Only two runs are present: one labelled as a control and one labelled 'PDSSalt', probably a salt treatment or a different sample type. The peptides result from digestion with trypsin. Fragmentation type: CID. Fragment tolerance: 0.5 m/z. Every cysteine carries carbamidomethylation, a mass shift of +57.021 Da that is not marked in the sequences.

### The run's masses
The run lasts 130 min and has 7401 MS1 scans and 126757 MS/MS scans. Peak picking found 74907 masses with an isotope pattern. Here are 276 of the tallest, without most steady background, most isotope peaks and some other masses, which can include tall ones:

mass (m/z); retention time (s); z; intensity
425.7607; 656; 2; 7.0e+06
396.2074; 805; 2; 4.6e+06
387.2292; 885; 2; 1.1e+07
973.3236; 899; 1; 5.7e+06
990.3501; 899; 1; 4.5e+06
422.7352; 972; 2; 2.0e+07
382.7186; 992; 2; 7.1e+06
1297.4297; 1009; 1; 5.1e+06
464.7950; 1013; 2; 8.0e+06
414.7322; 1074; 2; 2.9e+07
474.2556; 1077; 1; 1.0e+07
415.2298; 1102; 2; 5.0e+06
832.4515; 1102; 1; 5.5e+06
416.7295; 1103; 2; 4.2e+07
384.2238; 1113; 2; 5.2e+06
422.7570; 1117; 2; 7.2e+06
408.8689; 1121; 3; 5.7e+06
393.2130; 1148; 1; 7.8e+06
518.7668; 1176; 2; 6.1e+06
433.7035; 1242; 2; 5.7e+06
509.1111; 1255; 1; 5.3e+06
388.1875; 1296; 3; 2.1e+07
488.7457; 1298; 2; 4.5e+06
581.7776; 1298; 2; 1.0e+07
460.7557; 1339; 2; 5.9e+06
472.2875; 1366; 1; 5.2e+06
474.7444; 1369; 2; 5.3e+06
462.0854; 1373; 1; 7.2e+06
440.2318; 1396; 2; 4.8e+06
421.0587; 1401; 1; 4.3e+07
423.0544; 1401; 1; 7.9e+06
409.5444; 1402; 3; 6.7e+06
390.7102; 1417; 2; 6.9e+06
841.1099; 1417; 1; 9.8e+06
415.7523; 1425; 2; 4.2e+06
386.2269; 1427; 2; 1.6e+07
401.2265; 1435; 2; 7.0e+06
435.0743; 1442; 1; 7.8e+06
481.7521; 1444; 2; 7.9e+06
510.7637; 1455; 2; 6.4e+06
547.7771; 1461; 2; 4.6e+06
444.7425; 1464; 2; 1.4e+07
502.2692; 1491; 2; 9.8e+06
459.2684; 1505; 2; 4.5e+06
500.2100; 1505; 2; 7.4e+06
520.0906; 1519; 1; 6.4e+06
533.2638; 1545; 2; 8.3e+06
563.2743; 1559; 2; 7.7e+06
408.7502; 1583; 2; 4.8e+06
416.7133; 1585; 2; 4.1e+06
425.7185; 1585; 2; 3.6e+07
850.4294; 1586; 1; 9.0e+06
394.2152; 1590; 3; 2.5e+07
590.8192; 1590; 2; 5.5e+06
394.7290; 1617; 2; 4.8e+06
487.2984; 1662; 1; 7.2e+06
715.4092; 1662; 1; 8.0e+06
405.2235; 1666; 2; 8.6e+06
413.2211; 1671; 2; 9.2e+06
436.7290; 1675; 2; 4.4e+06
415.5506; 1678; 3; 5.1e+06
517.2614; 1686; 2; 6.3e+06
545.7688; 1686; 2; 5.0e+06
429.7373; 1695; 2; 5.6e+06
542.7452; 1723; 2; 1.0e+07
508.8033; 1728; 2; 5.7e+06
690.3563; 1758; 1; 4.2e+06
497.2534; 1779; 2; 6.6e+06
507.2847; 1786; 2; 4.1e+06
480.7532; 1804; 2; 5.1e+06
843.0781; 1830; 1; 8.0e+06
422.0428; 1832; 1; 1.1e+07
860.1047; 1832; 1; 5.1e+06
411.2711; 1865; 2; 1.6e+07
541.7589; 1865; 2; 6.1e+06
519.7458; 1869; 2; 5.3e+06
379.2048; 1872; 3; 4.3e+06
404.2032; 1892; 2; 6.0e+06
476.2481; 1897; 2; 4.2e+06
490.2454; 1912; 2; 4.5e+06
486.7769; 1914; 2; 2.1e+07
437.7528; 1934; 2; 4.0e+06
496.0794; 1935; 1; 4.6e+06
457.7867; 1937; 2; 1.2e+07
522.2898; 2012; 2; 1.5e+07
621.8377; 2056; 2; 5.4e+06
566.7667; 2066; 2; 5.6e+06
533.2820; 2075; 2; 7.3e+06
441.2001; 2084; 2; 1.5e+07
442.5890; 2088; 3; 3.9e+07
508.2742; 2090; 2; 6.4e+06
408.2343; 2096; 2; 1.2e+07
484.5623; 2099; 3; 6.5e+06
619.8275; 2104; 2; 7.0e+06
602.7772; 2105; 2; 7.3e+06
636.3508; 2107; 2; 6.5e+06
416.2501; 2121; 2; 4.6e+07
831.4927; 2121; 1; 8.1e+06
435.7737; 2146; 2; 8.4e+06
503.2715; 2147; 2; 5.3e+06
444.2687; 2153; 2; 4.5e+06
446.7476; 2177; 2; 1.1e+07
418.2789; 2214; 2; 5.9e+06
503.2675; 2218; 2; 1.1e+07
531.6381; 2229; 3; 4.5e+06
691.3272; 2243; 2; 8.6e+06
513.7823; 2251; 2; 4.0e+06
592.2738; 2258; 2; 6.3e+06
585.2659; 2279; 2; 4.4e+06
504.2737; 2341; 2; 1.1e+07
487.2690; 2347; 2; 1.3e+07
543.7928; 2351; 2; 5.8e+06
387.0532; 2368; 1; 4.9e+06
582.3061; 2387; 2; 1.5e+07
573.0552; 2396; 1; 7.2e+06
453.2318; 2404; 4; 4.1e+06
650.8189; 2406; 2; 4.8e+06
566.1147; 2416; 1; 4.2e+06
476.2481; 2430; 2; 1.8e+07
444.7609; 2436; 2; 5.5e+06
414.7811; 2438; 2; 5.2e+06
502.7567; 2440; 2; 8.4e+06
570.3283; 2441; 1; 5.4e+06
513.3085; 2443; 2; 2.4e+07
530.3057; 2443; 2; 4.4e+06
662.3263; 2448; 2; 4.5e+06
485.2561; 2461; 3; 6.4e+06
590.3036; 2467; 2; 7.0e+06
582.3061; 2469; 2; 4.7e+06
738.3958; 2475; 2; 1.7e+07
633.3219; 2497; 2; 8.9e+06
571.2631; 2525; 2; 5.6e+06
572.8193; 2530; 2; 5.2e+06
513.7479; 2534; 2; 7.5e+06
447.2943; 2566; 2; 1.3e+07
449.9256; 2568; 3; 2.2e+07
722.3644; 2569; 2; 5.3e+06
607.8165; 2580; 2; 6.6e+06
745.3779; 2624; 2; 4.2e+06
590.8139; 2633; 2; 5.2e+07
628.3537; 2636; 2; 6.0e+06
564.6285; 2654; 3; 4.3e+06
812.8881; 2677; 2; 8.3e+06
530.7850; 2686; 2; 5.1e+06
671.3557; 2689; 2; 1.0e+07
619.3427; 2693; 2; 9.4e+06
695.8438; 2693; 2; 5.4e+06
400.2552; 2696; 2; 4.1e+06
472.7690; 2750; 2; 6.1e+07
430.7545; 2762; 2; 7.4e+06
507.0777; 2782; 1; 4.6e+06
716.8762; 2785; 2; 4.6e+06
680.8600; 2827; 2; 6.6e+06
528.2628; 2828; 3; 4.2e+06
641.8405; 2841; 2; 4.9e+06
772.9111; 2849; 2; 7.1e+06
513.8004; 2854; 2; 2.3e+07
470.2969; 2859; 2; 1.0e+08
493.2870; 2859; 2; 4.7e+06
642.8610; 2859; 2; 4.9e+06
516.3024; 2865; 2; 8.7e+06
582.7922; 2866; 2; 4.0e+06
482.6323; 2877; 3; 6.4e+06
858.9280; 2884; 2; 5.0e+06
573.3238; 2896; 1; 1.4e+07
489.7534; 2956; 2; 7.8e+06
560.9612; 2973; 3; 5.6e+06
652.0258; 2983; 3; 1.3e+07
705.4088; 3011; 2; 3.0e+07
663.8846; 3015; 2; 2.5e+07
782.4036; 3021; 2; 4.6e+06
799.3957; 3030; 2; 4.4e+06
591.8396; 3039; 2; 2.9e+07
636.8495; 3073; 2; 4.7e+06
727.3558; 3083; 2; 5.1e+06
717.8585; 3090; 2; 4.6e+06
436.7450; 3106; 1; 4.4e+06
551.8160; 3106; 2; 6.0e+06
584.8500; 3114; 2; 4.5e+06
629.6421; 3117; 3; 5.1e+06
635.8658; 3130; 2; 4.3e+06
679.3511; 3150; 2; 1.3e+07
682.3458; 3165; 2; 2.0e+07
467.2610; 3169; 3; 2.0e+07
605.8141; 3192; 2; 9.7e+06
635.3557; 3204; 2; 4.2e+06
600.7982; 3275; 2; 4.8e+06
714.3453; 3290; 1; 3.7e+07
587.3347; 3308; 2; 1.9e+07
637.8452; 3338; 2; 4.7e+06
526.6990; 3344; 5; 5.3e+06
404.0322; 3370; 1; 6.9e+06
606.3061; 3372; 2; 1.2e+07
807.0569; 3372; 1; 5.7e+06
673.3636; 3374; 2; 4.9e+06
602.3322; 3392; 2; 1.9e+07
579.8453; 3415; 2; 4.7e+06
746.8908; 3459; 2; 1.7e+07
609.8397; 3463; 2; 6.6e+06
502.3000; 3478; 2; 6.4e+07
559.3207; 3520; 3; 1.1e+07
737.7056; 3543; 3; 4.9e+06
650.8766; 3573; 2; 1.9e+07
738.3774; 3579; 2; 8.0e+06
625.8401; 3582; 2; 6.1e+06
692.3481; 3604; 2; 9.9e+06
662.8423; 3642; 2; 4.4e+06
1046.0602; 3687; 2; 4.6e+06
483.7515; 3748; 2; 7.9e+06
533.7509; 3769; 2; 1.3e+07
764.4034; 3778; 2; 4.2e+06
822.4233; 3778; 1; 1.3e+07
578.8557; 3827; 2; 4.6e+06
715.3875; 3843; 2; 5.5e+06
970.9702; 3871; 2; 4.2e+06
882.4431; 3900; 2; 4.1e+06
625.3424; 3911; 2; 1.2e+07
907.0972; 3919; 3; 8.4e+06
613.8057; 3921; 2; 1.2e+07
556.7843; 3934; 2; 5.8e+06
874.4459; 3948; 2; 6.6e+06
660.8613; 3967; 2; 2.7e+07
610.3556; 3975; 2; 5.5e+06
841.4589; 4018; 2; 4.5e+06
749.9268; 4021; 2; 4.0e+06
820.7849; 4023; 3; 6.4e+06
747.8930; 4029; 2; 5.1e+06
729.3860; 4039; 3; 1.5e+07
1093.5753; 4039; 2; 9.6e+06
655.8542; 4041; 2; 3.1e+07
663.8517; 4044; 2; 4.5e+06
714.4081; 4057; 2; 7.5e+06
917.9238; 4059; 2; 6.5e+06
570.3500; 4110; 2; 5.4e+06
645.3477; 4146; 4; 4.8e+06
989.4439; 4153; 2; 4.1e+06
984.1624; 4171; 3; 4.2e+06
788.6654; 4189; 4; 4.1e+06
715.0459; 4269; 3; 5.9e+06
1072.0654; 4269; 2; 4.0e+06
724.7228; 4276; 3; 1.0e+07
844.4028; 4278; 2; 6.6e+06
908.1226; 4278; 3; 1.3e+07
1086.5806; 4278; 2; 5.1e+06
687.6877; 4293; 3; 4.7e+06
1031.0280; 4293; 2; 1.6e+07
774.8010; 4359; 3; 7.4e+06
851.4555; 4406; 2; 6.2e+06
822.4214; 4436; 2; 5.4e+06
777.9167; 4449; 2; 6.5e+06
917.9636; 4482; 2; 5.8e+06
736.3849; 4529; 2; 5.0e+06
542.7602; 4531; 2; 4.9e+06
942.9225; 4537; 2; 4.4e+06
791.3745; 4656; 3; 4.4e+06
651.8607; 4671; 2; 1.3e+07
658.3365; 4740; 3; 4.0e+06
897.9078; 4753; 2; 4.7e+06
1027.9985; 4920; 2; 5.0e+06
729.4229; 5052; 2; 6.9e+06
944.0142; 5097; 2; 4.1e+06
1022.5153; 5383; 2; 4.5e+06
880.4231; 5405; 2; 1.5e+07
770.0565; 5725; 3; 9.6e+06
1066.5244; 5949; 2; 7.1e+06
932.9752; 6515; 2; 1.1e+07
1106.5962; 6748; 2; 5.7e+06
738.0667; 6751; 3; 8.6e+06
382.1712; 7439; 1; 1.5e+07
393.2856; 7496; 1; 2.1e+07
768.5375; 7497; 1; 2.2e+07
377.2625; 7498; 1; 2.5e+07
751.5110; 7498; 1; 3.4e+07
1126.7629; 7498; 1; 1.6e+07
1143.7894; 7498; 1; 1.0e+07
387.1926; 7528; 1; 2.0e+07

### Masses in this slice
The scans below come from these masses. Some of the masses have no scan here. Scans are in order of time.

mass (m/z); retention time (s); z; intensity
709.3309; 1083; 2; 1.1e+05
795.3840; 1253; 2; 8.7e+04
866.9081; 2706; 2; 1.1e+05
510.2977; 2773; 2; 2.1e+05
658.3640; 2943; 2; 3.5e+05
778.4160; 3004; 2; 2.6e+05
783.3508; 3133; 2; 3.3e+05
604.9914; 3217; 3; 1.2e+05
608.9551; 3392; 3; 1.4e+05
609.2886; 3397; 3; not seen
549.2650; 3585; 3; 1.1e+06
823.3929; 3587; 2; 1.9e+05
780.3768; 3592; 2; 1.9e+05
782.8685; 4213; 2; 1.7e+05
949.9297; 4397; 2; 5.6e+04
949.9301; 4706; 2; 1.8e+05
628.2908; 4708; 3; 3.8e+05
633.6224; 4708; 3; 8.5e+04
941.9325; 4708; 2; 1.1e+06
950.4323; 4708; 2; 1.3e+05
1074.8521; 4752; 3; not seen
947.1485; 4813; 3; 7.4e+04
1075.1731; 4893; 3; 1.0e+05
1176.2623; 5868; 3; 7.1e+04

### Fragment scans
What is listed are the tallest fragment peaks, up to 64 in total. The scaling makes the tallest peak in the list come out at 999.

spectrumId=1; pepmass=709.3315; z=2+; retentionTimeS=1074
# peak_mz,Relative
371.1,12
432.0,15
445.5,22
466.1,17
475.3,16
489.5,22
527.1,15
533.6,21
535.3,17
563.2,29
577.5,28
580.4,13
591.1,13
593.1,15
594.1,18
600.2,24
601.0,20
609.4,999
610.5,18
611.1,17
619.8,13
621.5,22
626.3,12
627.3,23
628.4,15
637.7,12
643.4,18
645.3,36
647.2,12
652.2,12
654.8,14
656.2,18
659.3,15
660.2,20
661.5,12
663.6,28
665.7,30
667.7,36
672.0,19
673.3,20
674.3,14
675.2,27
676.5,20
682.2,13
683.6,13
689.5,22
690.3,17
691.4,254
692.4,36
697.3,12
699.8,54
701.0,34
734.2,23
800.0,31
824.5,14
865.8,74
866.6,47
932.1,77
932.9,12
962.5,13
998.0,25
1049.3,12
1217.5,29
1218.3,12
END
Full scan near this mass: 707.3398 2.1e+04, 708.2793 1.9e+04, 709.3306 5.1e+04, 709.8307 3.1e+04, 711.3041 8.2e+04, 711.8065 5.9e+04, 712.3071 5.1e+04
Interpreted peaks:
* 1217.5 = y12
* 609.4 = y12²⁺
Peptide: SIPASDQQDASGNK - fairly confident

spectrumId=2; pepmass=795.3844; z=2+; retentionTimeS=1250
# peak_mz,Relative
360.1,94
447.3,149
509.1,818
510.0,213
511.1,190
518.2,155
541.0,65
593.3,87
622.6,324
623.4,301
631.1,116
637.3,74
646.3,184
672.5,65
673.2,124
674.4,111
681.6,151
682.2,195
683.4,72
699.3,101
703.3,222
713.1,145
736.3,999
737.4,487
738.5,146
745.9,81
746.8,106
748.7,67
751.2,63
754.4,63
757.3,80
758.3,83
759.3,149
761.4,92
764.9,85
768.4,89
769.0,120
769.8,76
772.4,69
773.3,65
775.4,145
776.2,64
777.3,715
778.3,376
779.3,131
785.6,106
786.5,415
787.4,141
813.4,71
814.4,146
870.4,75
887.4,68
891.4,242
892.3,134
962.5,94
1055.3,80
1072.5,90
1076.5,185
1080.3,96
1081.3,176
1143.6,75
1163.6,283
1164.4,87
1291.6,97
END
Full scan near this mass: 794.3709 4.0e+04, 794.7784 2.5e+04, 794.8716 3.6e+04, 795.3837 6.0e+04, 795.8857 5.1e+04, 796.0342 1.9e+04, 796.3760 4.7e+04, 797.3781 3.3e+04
Interpreted peaks:
* 360.1 = y4
* 447.3 = y5 +S
* 518.2 = y6 +A
* 646.3 = y8 +GA
* 703.3 = y9 +G
* 891.4 = y11 +TS
* 962.5 = y12 +A
* 1076.5 = y13 +N
* 1163.6 = y14 +S
* 1291.6 = y15 +Q
* 699.3 = b7
* 887.4 = b9 +TS
* 1072.5 = b12 +GGA
* 1143.6 = b13 +A
* 637.3 = y15-H2O²⁺
* 682.2 = b7-NH3
* 870.4 = b9-NH3
* 786.5 = parent-H2O²⁺
* 683.4 = b7-NH3 isotope
* 892.3 = y11 isotope
* 1164.4 = y14 isotope
Peptide: NLAQSNATSGGAASGGAR - confident

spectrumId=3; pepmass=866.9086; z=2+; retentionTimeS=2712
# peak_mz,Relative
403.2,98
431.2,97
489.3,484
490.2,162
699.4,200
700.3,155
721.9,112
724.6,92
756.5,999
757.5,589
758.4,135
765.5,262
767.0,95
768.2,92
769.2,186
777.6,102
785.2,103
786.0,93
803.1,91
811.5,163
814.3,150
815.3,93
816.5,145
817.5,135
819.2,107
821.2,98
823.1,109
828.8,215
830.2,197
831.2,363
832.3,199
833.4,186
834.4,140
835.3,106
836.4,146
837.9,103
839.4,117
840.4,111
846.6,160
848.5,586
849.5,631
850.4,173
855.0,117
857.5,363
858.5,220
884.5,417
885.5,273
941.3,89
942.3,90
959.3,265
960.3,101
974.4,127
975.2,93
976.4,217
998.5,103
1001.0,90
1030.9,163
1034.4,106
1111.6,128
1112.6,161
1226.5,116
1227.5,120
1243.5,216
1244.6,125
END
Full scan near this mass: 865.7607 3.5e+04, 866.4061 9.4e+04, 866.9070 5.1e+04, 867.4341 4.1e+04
Interpreted peaks:
* 489.3 = y5
* 699.4 = y7 +PI
* 756.5 = y8 +G
* 884.5 = y9 +Q
* 1111.6 = y11 +NL
* 721.9 = y14²⁺ +GNC
* 765.5 = y15²⁺ +S
* 848.5 = b8
* 976.4 = b9 +Q
* 1243.5 = b12 +GPI
* 830.2 = b8-H2O
* 959.3 = b9-NH3
* 857.5 = parent-H2O²⁺
* 490.2 = y5 isotope
* 757.5 = y8 isotope
* 885.5 = y9 isotope
* 960.3 = b9-NH3 isotope
* 1244.6 = b12 isotope
Peptide: DSSGNCNLQGPIGGSIR via the M+1 peak - fairly confident

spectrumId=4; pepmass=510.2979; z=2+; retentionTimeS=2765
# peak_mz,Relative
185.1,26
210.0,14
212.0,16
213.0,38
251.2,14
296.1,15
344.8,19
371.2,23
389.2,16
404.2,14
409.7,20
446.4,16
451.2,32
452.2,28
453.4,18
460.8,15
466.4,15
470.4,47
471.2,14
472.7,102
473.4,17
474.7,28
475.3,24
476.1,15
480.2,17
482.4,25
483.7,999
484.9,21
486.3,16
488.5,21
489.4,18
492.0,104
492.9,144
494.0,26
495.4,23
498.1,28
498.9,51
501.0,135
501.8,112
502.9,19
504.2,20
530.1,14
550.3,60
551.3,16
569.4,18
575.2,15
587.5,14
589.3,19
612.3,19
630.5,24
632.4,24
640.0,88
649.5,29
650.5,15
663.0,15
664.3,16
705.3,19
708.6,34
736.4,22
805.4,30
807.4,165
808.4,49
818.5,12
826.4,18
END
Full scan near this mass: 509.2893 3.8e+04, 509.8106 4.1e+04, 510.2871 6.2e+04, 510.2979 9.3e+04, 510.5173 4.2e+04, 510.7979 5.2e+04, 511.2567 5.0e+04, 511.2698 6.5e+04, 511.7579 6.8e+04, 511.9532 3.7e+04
Interpreted peaks:
* 451.2 = y3 +FER
* 550.3 = y4 +V
* 649.5 = y5 +V
* 736.4 = y6 +S
* 807.4 = y7 +A
* 213.0 = b2 +IV
* 371.2 = b4 +AS
* 470.4 = b5 +V
* 185.1 = a2
* 501.0 = parent-H2O²⁺
* 471.2 = b5 isotope
* 650.5 = y5 isotope
* 808.4 = y7 isotope
Peptide: IVASVVFER - confident

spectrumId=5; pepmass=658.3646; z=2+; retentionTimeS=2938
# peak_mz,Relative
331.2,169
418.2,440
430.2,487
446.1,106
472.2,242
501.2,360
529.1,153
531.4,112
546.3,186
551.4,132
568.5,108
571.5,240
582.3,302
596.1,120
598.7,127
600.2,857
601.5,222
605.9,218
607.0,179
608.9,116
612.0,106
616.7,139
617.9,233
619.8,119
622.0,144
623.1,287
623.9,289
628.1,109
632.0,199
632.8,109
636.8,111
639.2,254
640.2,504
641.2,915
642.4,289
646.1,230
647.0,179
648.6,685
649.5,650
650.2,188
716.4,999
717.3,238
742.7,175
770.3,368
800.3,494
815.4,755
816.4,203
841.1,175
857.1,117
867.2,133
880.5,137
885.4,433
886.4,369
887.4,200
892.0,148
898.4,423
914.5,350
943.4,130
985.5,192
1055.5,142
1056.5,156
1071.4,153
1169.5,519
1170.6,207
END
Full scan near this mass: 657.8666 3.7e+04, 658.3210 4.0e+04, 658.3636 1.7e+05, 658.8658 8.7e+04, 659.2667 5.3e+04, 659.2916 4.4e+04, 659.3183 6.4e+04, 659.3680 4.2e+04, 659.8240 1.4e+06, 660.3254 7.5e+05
Interpreted peaks:
* 331.2 = y3 +AIK
* 418.2 = y4 +S
* 546.3 = y5 +Q
* 716.4 = y7 +GL
* 815.4 = y8 +V
* 914.5 = y9 +V
* 985.5 = y10 +A
* 501.2 = b6
* 600.2 = b7 +V
* 770.3 = b9 +GL
* 898.4 = b10 +Q
* 1056.5 = b12 +SA
* 1169.5 = b13 +I
* 582.3 = b7-H2O
* 639.2 = b8-H2O
* 880.5 = b10-H2O
* 717.3 = y7 isotope
* 816.4 = y8 isotope
* 1170.6 = b13 isotope
Peptide: GDASAVVGLQSAIK - confident

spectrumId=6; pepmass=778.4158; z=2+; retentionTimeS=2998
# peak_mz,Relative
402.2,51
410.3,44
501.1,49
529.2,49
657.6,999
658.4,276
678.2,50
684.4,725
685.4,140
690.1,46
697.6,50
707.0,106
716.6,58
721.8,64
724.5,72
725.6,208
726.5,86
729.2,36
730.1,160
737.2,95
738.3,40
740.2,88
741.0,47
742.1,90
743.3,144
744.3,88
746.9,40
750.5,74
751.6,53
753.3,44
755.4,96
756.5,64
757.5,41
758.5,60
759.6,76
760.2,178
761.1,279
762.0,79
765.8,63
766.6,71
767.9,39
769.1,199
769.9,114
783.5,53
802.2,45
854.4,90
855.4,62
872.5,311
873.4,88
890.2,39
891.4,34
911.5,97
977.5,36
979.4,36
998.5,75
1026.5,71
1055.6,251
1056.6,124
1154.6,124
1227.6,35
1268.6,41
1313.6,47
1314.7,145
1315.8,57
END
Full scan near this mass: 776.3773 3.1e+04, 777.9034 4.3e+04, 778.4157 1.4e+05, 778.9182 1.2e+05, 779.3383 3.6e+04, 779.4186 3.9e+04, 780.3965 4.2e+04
Interpreted peaks:
* 684.4 = y6
* 783.5 = y7 +V
* 911.5 = y8 +Q
* 998.5 = y9 +S
* 1055.6 = y10 +G
* 1154.6 = y11 +V
* 1314.7 = y12 +C
* 657.6 = y12²⁺
* 402.2 = b3 +LQC
* 872.5 = b8
* 1268.6 = b12
* 755.4 = b7-H2O
* 854.4 = b8-H2O
* 685.4 = y6 isotope
* 873.4 = b8 isotope
* 1056.6 = y10 isotope
* 1315.8 = y12 isotope
Peptide: LQCVGSQVPEAVLR - confident

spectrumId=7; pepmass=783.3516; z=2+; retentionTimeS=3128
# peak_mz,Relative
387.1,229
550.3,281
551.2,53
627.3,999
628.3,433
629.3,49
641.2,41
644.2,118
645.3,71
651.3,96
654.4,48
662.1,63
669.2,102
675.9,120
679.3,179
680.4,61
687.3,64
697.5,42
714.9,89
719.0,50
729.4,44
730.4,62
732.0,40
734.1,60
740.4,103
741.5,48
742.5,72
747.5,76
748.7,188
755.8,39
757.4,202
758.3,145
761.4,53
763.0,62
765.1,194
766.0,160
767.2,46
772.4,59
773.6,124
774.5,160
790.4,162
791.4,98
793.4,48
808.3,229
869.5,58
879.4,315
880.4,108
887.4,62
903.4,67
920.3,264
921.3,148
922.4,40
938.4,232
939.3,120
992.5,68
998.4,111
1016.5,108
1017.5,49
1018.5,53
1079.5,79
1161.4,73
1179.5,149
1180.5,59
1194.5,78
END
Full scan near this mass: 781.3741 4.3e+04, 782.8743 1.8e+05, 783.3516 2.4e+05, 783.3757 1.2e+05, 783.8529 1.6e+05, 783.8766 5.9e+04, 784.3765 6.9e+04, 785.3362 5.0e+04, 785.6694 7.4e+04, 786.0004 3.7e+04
Interpreted peaks:
* 387.1 = y3 +PDR
* 550.3 = y4 +Y
* 679.3 = y5 +E
* 808.3 = y6 +E
* 879.4 = y7 +A
* 992.5 = y8 +L
* 1079.5 = y9 +S
* 1194.5 = y10 +D
* 654.4 = y11²⁺ +L
* 719.0 = y12²⁺ +E
* 687.3 = b6
* 887.4 = b8 +AE
* 1016.5 = b9 +E
* 1179.5 = b10 +Y
* 790.4 = y6-H2O
* 740.4 = b7-H2O
* 869.5 = b8-H2O
* 998.4 = b9-H2O
* 1161.4 = b10-H2O
* 730.4 = a7
* 774.5 = parent-H2O²⁺
* 551.2 = y4 isotope
* 680.4 = y5 isotope
* 741.5 = b7-H2O isotope
* 791.4 = y6-H2O isotope
* 880.4 = y7 isotope
* 1017.5 = b9 isotope
* 1180.5 = b10 isotope
Peptide: EELDSLAEEYPDR - confident

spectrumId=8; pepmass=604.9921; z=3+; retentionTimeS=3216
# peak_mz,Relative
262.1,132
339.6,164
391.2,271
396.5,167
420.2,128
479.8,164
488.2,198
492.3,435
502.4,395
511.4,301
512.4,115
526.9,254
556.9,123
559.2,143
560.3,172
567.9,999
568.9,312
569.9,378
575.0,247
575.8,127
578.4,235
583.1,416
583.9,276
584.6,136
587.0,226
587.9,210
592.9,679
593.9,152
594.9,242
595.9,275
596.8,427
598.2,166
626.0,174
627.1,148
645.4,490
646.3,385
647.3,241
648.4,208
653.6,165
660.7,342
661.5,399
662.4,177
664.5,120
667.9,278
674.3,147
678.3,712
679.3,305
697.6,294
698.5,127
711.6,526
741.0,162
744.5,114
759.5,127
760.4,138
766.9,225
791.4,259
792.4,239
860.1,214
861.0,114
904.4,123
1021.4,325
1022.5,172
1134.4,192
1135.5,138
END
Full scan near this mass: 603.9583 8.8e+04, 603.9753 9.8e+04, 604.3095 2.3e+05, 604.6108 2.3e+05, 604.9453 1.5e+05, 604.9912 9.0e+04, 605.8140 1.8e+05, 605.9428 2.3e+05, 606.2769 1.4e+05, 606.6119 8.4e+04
Interpreted peaks:
* 420.2 = y4
* 583.1 = y11²⁺
* 511.4 = b9²⁺
* 697.6 = b13²⁺
* 741.0 = b14²⁺ +S
* 502.4 = b9-H2O²⁺
Peptide: RPALPLPIYDDAASSAR - fairly confident

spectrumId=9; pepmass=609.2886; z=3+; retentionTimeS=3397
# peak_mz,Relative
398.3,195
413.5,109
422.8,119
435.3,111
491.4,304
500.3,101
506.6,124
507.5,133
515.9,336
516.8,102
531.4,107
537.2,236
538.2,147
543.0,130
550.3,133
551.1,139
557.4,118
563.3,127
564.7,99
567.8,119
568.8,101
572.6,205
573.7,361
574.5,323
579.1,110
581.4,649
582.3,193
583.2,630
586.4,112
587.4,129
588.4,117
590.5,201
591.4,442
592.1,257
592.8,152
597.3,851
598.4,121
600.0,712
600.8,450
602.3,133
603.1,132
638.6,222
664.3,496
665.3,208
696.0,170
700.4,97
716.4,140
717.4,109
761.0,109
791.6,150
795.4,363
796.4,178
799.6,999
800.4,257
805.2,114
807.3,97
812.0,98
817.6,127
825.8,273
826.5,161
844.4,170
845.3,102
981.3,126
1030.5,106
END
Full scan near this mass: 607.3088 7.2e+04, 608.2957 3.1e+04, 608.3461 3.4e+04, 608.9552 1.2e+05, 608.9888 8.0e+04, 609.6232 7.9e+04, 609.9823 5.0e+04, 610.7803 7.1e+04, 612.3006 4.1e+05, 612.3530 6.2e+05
Interpreted peaks:
* 435.3 = y3 +FIR
* 550.3 = y4 +D
* 664.3 = y5 +N
* 795.4 = y6 +M
* 981.3 = y7 +W
* 491.4 = y7²⁺
* 799.6 = y13²⁺
* 844.4 = b8
* 422.8 = b8²⁺
* 1030.5 = b9 +W
* 515.9 = b9²⁺
* 581.4 = b10²⁺ +M
* 638.6 = b11²⁺ +N
* 696.0 = b12²⁺ +D
* 825.8 = b14²⁺ +FI
* 665.3 = y5 isotope
* 796.4 = y6 isotope
* 845.3 = b8 isotope
Peptide: KVPACNSSWMNDFIR via the M+1 peak - confident

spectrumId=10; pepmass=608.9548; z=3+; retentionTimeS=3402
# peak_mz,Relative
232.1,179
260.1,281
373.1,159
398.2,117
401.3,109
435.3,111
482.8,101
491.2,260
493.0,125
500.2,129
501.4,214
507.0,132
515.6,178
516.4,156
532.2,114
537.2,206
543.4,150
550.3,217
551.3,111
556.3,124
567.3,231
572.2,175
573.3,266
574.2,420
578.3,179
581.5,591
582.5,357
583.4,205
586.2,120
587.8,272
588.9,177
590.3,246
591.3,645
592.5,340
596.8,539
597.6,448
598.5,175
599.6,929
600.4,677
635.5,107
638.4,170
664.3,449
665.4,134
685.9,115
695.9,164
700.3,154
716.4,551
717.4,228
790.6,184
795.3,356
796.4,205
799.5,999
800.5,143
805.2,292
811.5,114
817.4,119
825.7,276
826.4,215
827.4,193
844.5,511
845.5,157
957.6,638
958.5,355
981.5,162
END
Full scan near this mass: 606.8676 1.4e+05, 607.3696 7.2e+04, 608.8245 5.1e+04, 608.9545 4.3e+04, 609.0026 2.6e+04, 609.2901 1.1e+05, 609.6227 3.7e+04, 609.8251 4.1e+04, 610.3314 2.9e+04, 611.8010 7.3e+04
Interpreted peaks:
* 435.3 = y3 +FIR
* 550.3 = y4 +D
* 664.3 = y5 +N
* 795.3 = y6 +M
* 981.5 = y7 +W
* 491.2 = y7²⁺
* 578.3 = y9²⁺ +SS
* 635.5 = y10²⁺ +N
* 799.5 = y13²⁺ +PAC
* 556.3 = b5
* 844.5 = b8 +NSS
* 581.5 = b10²⁺ +WM
* 638.4 = b11²⁺ +N
* 695.9 = b12²⁺ +D
* 532.2 = y4-H2O
* 665.4 = y5 isotope
* 796.4 = y6 isotope
* 845.5 = b8 isotope
Peptide: KVPACNSSWMNDFIR - confident

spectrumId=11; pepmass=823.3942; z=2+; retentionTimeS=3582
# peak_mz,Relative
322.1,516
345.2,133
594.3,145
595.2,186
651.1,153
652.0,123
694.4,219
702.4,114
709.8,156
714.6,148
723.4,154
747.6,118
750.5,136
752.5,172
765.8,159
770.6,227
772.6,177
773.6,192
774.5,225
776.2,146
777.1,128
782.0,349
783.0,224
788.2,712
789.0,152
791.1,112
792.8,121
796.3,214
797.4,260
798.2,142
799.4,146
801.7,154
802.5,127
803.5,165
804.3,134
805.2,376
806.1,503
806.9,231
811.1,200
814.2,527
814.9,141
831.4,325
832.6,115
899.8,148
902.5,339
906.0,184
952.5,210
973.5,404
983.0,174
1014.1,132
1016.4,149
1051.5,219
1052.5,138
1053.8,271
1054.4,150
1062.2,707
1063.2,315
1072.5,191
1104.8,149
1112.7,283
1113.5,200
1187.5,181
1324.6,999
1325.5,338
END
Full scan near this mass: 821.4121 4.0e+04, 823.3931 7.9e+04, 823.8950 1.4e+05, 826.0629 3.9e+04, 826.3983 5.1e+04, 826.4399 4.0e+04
Interpreted peaks:
* 322.1 = y2 +FR
* 595.2 = y5 +TGD
* 694.4 = y6 +V
* 831.4 = y7 +H
* 902.5 = y8 +A
* 973.5 = y9 +A
* 1072.5 = y10 +V
* 1187.5 = y11 +D
* 594.3 = y11²⁺
* 723.4 = y13²⁺ +EE
* 952.5 = b9
* 1051.5 = b10 +V
* 1324.6 = b13 +TGD
* 797.4 = b8-H2O
* 814.2 = parent-H2O²⁺
* 798.2 = b8-H2O isotope
* 1052.5 = b10 isotope
* 1325.5 = b13 isotope
Peptide: SLEEDVAAHVTGDFR - confident

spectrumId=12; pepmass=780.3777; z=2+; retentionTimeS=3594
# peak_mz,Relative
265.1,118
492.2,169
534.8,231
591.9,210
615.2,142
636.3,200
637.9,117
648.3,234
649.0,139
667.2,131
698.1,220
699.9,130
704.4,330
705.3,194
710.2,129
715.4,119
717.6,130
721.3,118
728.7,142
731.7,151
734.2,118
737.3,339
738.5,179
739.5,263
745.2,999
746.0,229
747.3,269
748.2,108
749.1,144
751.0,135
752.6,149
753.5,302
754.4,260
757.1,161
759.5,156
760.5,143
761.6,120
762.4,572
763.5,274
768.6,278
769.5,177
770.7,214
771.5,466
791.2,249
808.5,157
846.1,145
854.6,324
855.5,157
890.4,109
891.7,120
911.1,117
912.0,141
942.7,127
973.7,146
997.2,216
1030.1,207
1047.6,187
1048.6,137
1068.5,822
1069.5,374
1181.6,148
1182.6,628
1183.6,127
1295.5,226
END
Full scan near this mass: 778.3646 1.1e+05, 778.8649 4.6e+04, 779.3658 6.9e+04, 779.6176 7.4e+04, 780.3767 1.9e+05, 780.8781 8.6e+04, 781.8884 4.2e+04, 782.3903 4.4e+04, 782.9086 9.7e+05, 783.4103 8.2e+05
Interpreted peaks:
* 636.3 = y6
* 737.3 = y7 +T
* 808.5 = y8 +A
* 1068.5 = y10 +PY
* 534.8 = y10²⁺
* 1182.6 = y11 +N
* 591.9 = y11²⁺
* 1295.5 = y12 +I
* 648.3 = y12²⁺
* 265.1 = b2 +TY
* 492.2 = b4 +IN
* 771.5 = parent-H2O²⁺
* 1069.5 = y10 isotope
* 1183.6 = y11 isotope
Peptide: TYINPYATFADAGR - fairly confident

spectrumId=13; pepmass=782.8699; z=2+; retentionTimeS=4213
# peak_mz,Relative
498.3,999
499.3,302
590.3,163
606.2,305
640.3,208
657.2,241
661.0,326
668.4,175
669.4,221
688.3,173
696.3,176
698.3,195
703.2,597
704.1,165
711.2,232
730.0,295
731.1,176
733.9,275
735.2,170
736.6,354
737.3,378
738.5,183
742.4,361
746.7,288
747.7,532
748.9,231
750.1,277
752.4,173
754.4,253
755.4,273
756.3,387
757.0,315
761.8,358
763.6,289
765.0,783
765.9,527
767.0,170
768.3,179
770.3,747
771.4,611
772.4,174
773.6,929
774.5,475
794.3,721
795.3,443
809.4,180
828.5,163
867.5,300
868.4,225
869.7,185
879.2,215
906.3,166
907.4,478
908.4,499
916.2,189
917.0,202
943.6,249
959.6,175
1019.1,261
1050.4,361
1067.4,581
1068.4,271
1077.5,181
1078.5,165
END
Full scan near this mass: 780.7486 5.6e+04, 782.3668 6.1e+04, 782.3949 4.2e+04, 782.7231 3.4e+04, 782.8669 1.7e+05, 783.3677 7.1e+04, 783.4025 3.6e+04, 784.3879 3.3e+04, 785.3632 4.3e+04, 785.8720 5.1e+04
Interpreted peaks:
* 606.2 = y5
* 737.3 = y6 +M
* 794.3 = y7 +G
* 907.4 = y8 +L
* 1077.5 = y10 +GI
* 661.0 = y12²⁺ +DQ
* 657.2 = b6
* 770.3 = b7 +L
* 640.3 = b6-NH3
* 809.4 = b8-H2O
* 773.6 = parent-H2O²⁺
* 795.3 = y7 isotope
Peptide: GWDQGILGMCIGEK via the M+1 peak - fairly confident

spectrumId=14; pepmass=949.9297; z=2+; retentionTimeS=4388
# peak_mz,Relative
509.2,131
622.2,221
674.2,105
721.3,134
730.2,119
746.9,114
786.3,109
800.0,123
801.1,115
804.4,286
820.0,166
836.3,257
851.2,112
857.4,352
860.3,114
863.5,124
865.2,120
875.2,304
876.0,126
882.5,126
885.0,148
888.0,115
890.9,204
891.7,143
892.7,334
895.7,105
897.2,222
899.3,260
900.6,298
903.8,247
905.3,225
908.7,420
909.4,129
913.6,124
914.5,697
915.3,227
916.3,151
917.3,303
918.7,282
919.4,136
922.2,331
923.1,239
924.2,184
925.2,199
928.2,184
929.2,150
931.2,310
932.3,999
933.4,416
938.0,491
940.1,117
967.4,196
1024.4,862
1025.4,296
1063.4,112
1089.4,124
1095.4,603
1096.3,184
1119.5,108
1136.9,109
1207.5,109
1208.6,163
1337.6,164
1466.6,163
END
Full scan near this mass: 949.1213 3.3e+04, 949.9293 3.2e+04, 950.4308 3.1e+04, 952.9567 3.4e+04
Interpreted peaks:
* 509.2 = y4
* 622.2 = y5 +L
* 721.3 = y6 +V
* 836.3 = y7 +D
* 967.4 = y8 +M
* 1024.4 = y9 +G
* 1095.4 = y10 +A
* 1208.6 = y11 +L
* 1337.6 = y12 +E
* 1466.6 = y13 +E
* 804.4 = b7
* 875.2 = b8 +A
* 932.3 = b9 +G
* 1063.4 = b10 +M
* 786.3 = b7-H2O
* 857.4 = b8-H2O
* 933.4 = b9 isotope
* 1025.4 = y9 isotope
* 1096.3 = y10 isotope
Peptide: M[Oxidation]TAIEELAGMDVLCSDK - confident

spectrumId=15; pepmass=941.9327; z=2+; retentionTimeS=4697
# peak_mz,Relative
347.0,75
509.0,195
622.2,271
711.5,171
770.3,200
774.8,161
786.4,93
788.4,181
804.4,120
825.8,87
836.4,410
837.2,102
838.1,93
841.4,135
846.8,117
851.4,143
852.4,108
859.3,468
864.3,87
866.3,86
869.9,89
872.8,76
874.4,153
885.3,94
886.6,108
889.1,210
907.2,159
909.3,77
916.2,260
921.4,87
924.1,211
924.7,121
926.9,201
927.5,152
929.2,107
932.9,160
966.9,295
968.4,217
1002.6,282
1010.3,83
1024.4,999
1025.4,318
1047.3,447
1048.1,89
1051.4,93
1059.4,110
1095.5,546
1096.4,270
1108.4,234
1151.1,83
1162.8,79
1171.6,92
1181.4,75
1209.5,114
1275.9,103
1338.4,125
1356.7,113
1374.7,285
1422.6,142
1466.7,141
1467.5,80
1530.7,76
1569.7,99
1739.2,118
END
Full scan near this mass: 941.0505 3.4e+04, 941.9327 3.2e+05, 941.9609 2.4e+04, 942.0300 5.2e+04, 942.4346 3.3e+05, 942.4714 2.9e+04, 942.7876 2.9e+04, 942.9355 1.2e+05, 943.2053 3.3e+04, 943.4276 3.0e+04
Relative to scan 14, this peptide measures about 15.99 Da lighter. Shared peaks include that scan's y4, y5, y7, y9, y10 and y13. Shifted by that mass: that scan's b7 to 788.4, b8 to 859.3, b9 to 916.2, b10 to 1047.3.
Interpreted peaks:
* 509.0 = y4
* 622.2 = y5 +L
* 836.4 = y7 +DV
* 1024.4 = y9 +GM
* 1095.5 = y10 +A
* 1466.7 = y13 +EEL
* 825.8 = y15²⁺ +AI
* 788.4 = b7
* 859.3 = b8 +A
* 916.2 = b9 +G
* 1047.3 = b10 +M
* 1374.7 = b13 +DVL
* 770.3 = b7-H2O
* 841.4 = b8-H2O
* 932.9 = parent-H2O²⁺
* 837.2 = y7 isotope
* 1025.4 = y9 isotope
* 1048.1 = b10 isotope
* 1096.4 = y10 isotope
* 1467.5 = y13 isotope
Peptide: MTAIEELAGMDVLCSDK - confident

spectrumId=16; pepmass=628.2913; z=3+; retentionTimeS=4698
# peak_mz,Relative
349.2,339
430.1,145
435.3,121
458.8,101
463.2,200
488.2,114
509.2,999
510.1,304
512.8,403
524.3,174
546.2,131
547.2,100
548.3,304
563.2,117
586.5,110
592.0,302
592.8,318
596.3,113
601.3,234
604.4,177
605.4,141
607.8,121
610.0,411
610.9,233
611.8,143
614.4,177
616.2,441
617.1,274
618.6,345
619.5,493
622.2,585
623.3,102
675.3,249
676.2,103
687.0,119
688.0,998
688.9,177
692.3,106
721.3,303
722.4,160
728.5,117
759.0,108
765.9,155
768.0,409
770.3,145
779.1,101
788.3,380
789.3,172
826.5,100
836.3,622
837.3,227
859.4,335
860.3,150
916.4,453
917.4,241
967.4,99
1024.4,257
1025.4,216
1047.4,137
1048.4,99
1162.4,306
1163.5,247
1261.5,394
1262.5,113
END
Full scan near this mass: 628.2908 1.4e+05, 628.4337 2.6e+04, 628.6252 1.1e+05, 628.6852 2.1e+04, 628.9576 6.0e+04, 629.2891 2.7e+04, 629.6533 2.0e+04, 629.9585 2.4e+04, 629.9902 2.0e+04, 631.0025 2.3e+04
The same neutral mass as scan 15, at another charge and at about the same time. Recurring here: scan 15's b7, b8, b9, b10, y4, y5, y7 and y9.
Interpreted peaks:
* 349.2 = y3 +SDK
* 509.2 = y4 +C
* 622.2 = y5 +L
* 721.3 = y6 +V
* 836.3 = y7 +D
* 967.4 = y8 +M
* 1024.4 = y9 +G
* 512.8 = y9²⁺
* 548.3 = y10²⁺ +A
* 546.2 = b5
* 675.3 = b6 +E
* 788.3 = b7 +L
* 859.4 = b8 +A
* 430.1 = b8²⁺
* 916.4 = b9 +G
* 458.8 = b9²⁺
* 1047.4 = b10 +M
* 524.3 = b10²⁺
* 1162.4 = b11 +D
* 1261.5 = b12 +V
* 688.0 = b13²⁺ +L
* 768.0 = b14²⁺ +C
* 770.3 = b7-H2O
* 759.0 = b14-H2O²⁺
* 510.1 = y4 isotope
* 623.3 = y5 isotope
* 676.2 = b6 isotope
* 722.4 = y6 isotope
* 789.3 = b7 isotope
* 837.3 = y7 isotope
* 860.3 = b8 isotope
* 917.4 = b9 isotope
* 1048.4 = b10 isotope
* 1163.5 = b11 isotope
* 1262.5 = b12 isotope
Peptide: MTAIEELAGMDVLCSDK - confident

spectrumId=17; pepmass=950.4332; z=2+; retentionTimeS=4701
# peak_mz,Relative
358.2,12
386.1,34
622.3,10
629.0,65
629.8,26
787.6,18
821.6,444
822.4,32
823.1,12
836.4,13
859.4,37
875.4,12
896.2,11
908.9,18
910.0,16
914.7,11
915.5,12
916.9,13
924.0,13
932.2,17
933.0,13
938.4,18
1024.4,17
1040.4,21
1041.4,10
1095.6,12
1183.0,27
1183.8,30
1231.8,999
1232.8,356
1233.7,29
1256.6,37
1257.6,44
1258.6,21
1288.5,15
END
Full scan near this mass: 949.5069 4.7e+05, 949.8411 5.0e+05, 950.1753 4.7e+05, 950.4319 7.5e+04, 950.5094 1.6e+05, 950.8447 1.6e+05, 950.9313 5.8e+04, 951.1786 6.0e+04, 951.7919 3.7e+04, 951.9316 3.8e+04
Interpreted peaks:
* 622.3 = y5
* 836.4 = y7 +DV
Peptide: M[Oxidation]TAIEELAGMDVLCSDK via the M+1 peak - tentative

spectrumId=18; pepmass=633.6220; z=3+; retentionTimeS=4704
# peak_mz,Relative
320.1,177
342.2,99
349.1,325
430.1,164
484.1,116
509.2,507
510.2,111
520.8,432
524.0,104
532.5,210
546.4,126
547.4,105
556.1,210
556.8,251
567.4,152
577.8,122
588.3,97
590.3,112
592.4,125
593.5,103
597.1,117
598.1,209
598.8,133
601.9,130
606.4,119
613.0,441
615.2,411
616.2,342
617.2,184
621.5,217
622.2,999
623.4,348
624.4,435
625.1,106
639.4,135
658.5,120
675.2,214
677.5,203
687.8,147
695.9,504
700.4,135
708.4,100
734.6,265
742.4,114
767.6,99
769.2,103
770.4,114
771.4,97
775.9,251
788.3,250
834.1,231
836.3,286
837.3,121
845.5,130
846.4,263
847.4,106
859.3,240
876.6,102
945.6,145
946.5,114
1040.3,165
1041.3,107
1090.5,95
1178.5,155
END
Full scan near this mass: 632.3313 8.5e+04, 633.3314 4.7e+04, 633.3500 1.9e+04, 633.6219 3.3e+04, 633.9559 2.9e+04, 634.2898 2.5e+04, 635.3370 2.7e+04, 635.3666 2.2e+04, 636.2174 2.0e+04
Same neutral mass as scan 14, at another charge, but 5 min later. A modification may sit on another residue here, which would move the fragments between the two sites. Recurring here: scan 14's y4, y5 and y7.
Interpreted peaks:
* 349.1 = y3 +SDK
* 509.2 = y4 +C
* 622.2 = y5 +L
* 836.3 = y7 +DV
* 1040.3 = y9 +GM[Oxidation]
* 520.8 = y9²⁺
* 556.1 = y10²⁺ +A
* 613.0 = y11²⁺ +L
* 677.5 = y12²⁺ +E
* 834.1 = y15²⁺ +AIE
* 675.2 = b6
* 788.3 = b7 +L
* 859.3 = b8 +A
* 430.1 = b8²⁺
* 532.5 = b10²⁺ +GM[Oxidation]
* 1178.5 = b11 +D
* 639.4 = b12²⁺ +V
* 695.9 = b13²⁺ +L
* 775.9 = b14²⁺ +C
* 510.2 = y4 isotope
* 623.4 = y5 isotope
* 837.3 = y7 isotope
* 1041.3 = y9 isotope
Peptide: MTAIEELAGM[Oxidation]DVLCSDK - confident

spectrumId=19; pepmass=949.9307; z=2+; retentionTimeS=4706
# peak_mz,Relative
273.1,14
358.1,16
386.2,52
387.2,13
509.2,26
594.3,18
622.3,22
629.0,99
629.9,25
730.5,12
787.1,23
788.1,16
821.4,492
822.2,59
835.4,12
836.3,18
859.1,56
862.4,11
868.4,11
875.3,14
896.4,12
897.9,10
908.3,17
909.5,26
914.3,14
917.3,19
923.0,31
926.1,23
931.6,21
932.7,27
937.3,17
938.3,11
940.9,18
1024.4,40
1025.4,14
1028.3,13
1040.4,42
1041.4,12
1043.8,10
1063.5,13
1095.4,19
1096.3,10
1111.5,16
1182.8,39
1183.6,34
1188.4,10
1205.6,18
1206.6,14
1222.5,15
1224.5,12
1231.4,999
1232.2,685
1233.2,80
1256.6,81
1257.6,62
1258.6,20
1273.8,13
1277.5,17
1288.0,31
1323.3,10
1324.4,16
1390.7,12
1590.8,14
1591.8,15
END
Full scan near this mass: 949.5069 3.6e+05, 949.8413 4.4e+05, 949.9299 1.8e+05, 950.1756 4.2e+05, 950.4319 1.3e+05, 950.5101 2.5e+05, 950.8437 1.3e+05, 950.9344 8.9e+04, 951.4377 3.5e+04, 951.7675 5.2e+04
Same neutral mass as scan 18, at another charge and at about the same time. The peaks in common include that scan's y4, y5 and y9.
Interpreted peaks:
* 509.2 = y4
* 622.3 = y5 +L
* 1040.4 = y9
* 1041.4 = y9 isotope
Peptide: MTAIEELAGM[Oxidation]DVLCSDK - leaning; alternatively M[Oxidation]TAIEELAGMDVLCSDK - doubtful
These differ only in where the modification sits.

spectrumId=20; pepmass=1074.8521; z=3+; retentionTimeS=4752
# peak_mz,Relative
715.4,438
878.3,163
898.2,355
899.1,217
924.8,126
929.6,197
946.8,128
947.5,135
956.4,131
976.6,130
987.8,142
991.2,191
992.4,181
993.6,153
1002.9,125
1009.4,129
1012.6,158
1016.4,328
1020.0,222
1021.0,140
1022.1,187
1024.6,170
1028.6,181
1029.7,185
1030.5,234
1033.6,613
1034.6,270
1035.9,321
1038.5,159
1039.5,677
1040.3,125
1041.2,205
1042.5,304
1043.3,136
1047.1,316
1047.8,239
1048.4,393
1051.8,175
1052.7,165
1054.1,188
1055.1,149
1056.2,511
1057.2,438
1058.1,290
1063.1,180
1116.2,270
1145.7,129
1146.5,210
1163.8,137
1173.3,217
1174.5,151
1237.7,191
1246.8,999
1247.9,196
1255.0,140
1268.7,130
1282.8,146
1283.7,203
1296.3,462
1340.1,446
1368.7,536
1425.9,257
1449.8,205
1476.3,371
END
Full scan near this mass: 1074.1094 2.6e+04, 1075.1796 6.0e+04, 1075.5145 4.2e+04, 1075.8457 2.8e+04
Interpreted peaks:
* 715.4 = y7
* 929.6 = y9 +TL
* 1449.8 = y13
* 1028.6 = y18²⁺
* 1173.3 = y21²⁺ +DSS
* 1246.8 = y22²⁺ +F
* 1296.3 = y23²⁺ +V
* 1425.9 = y26²⁺ +DGS
* 1476.3 = y27²⁺ +T
* 1056.2 = y29³⁺ +TL
* 878.3 = b9
* 1009.4 = b19²⁺
* 1340.1 = b25²⁺ or y24²⁺
Peptide: GTLTDGSVFDSSYDRGDPFEFTLGNGQVIK - fairly confident

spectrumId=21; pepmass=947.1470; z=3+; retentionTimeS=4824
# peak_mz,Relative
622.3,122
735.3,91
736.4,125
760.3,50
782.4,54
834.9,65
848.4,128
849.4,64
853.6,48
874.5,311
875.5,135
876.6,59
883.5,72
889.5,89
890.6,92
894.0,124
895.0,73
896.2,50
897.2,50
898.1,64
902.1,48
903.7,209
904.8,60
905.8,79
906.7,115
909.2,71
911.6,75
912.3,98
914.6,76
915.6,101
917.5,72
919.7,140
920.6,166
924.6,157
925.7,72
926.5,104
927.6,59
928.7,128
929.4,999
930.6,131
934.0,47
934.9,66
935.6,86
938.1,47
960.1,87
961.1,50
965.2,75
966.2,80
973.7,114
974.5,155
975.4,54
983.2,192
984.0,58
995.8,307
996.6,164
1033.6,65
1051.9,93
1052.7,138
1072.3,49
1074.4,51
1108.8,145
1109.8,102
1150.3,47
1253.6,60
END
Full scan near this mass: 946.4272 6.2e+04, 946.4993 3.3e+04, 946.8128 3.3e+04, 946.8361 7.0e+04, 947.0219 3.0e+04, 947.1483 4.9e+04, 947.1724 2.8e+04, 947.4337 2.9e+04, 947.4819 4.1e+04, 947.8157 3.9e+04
Interpreted peaks:
* 874.5 = y8
* 973.7 = y9 +V
* 736.4 = y14²⁺
* 894.0 = y17²⁺ +ISN
* 1253.6 = b11
* 782.4 = b14²⁺ +NPV
* 983.2 = b18²⁺
* 889.5 = b8-NH3
* 924.6 = b17-H2O²⁺
* 875.5 = y8 isotope
Peptide: HCPNALVNM[Oxidation]ISNPVNSTVPIAAEVFK via the M+1 peak - tentative

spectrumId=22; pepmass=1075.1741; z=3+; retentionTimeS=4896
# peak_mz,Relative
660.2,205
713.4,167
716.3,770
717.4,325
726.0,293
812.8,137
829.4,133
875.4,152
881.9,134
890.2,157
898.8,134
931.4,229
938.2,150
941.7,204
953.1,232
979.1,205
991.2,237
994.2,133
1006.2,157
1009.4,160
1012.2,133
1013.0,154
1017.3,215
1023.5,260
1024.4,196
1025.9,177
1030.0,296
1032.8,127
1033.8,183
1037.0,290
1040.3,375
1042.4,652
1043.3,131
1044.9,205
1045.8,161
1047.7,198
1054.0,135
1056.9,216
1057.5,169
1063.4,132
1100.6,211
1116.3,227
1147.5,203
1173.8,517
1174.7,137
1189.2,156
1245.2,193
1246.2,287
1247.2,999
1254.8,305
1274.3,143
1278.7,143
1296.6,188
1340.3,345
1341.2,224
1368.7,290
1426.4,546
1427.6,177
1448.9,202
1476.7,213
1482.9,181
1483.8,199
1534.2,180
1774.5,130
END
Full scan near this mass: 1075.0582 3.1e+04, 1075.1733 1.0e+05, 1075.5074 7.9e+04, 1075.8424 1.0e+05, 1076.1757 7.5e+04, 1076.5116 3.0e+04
Compared with scan 20, the neutral mass is about 0.97 Da heavier. The peaks in common include that scan's b19²⁺, y22²⁺, y23²⁺ and y27²⁺.
Interpreted peaks:
* 716.3 = y7
* 829.4 = y8 +L
* 726.0 = y13²⁺
* 890.2 = y16²⁺ +RGD
* 1116.3 = y20²⁺
* 1173.8 = y21²⁺ +D
* 1247.2 = y22²⁺ +F
* 1296.6 = y23²⁺ +V
* 1340.3 = y24²⁺ +S
* 1368.7 = y25²⁺ +G
* 1426.4 = y26²⁺ +D
* 1476.7 = y27²⁺ +T
* 1009.4 = b19²⁺
* 1147.5 = b21²⁺ +EF
* 1254.8 = b23²⁺ +TL
* 1482.9 = b28²⁺
* 713.4 = b8-H2O
* 1189.2 = b22-H2O²⁺
* 1274.3 = b24-H2O²⁺
* 717.4 = y7 isotope
Peptide: GTLTDGSVFDSSYDRGDPFEFTLGN[Deamidated]GQVIK - fairly confident

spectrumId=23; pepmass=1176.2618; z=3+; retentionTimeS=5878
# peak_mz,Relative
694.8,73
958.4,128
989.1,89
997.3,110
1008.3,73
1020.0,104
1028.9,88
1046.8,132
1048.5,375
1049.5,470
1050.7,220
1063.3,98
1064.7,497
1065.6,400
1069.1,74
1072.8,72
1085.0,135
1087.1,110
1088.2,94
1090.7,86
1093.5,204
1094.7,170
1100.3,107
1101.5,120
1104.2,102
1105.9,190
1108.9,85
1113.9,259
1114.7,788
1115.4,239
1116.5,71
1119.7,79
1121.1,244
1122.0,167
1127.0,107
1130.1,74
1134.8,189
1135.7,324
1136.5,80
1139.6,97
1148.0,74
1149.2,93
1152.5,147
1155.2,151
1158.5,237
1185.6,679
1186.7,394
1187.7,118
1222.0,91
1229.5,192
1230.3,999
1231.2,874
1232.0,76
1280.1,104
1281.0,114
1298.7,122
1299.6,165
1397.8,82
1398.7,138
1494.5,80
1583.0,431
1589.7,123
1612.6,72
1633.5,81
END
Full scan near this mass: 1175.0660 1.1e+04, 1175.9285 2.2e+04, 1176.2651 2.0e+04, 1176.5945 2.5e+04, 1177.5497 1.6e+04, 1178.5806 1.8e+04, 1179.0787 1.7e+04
Interpreted peaks:
* 1185.6 = y12
* 1298.7 = y13 +I
* 1397.8 = y14 +V
* 958.4 = b18²⁺
* 1064.7 = b20²⁺ +LV
* 1186.7 = y12 isotope
Peptide: AVDDSMINDYAGHNDAILLVVIPAVQAAEVASSR via the M+2 peak - tentative

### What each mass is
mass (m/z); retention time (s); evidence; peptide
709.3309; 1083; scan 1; SIPASDQQDASGNK
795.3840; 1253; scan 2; NLAQSNATSGGAASGGAR
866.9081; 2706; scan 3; DSSGNCNLQGPIGGSIR via the M+1 peak
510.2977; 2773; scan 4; IVASVVFER
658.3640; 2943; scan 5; GDASAVVGLQSAIK
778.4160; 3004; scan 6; LQCVGSQVPEAVLR
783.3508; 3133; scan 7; EELDSLAEEYPDR
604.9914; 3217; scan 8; RPALPLPIYDDAASSAR
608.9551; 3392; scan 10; KVPACNSSWMNDFIR
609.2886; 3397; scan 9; KVPACNSSWMNDFIR via the M+1 peak
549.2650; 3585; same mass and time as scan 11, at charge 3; SLEEDVAAHVTGDFR
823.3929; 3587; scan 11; SLEEDVAAHVTGDFR
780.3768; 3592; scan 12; TYINPYATFADAGR
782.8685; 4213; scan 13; GWDQGILGMCIGEK via the M+1 peak
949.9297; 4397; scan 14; M[Oxidation]TAIEELAGMDVLCSDK
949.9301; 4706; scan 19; MTAIEELAGM[Oxidation]DVLCSDK (site uncertain)
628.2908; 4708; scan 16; MTAIEELAGMDVLCSDK
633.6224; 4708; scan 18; MTAIEELAGM[Oxidation]DVLCSDK
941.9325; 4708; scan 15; MTAIEELAGMDVLCSDK
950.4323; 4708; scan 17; M[Oxidation]TAIEELAGMDVLCSDK via the M+1 peak (only a guess)
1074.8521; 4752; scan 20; GTLTDGSVFDSSYDRGDPFEFTLGNGQVIK
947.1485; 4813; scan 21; HCPNALVNM[Oxidation]ISNPVNSTVPIAAEVFK via the M+1 peak (uncertain)
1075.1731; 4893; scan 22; GTLTDGSVFDSSYDRGDPFEFTLGN[Deamidated]GQVIK
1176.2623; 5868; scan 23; AVDDSMINDYAGHNDAILLVVIPAVQAAEVASSR via the M+2 peak (uncertain)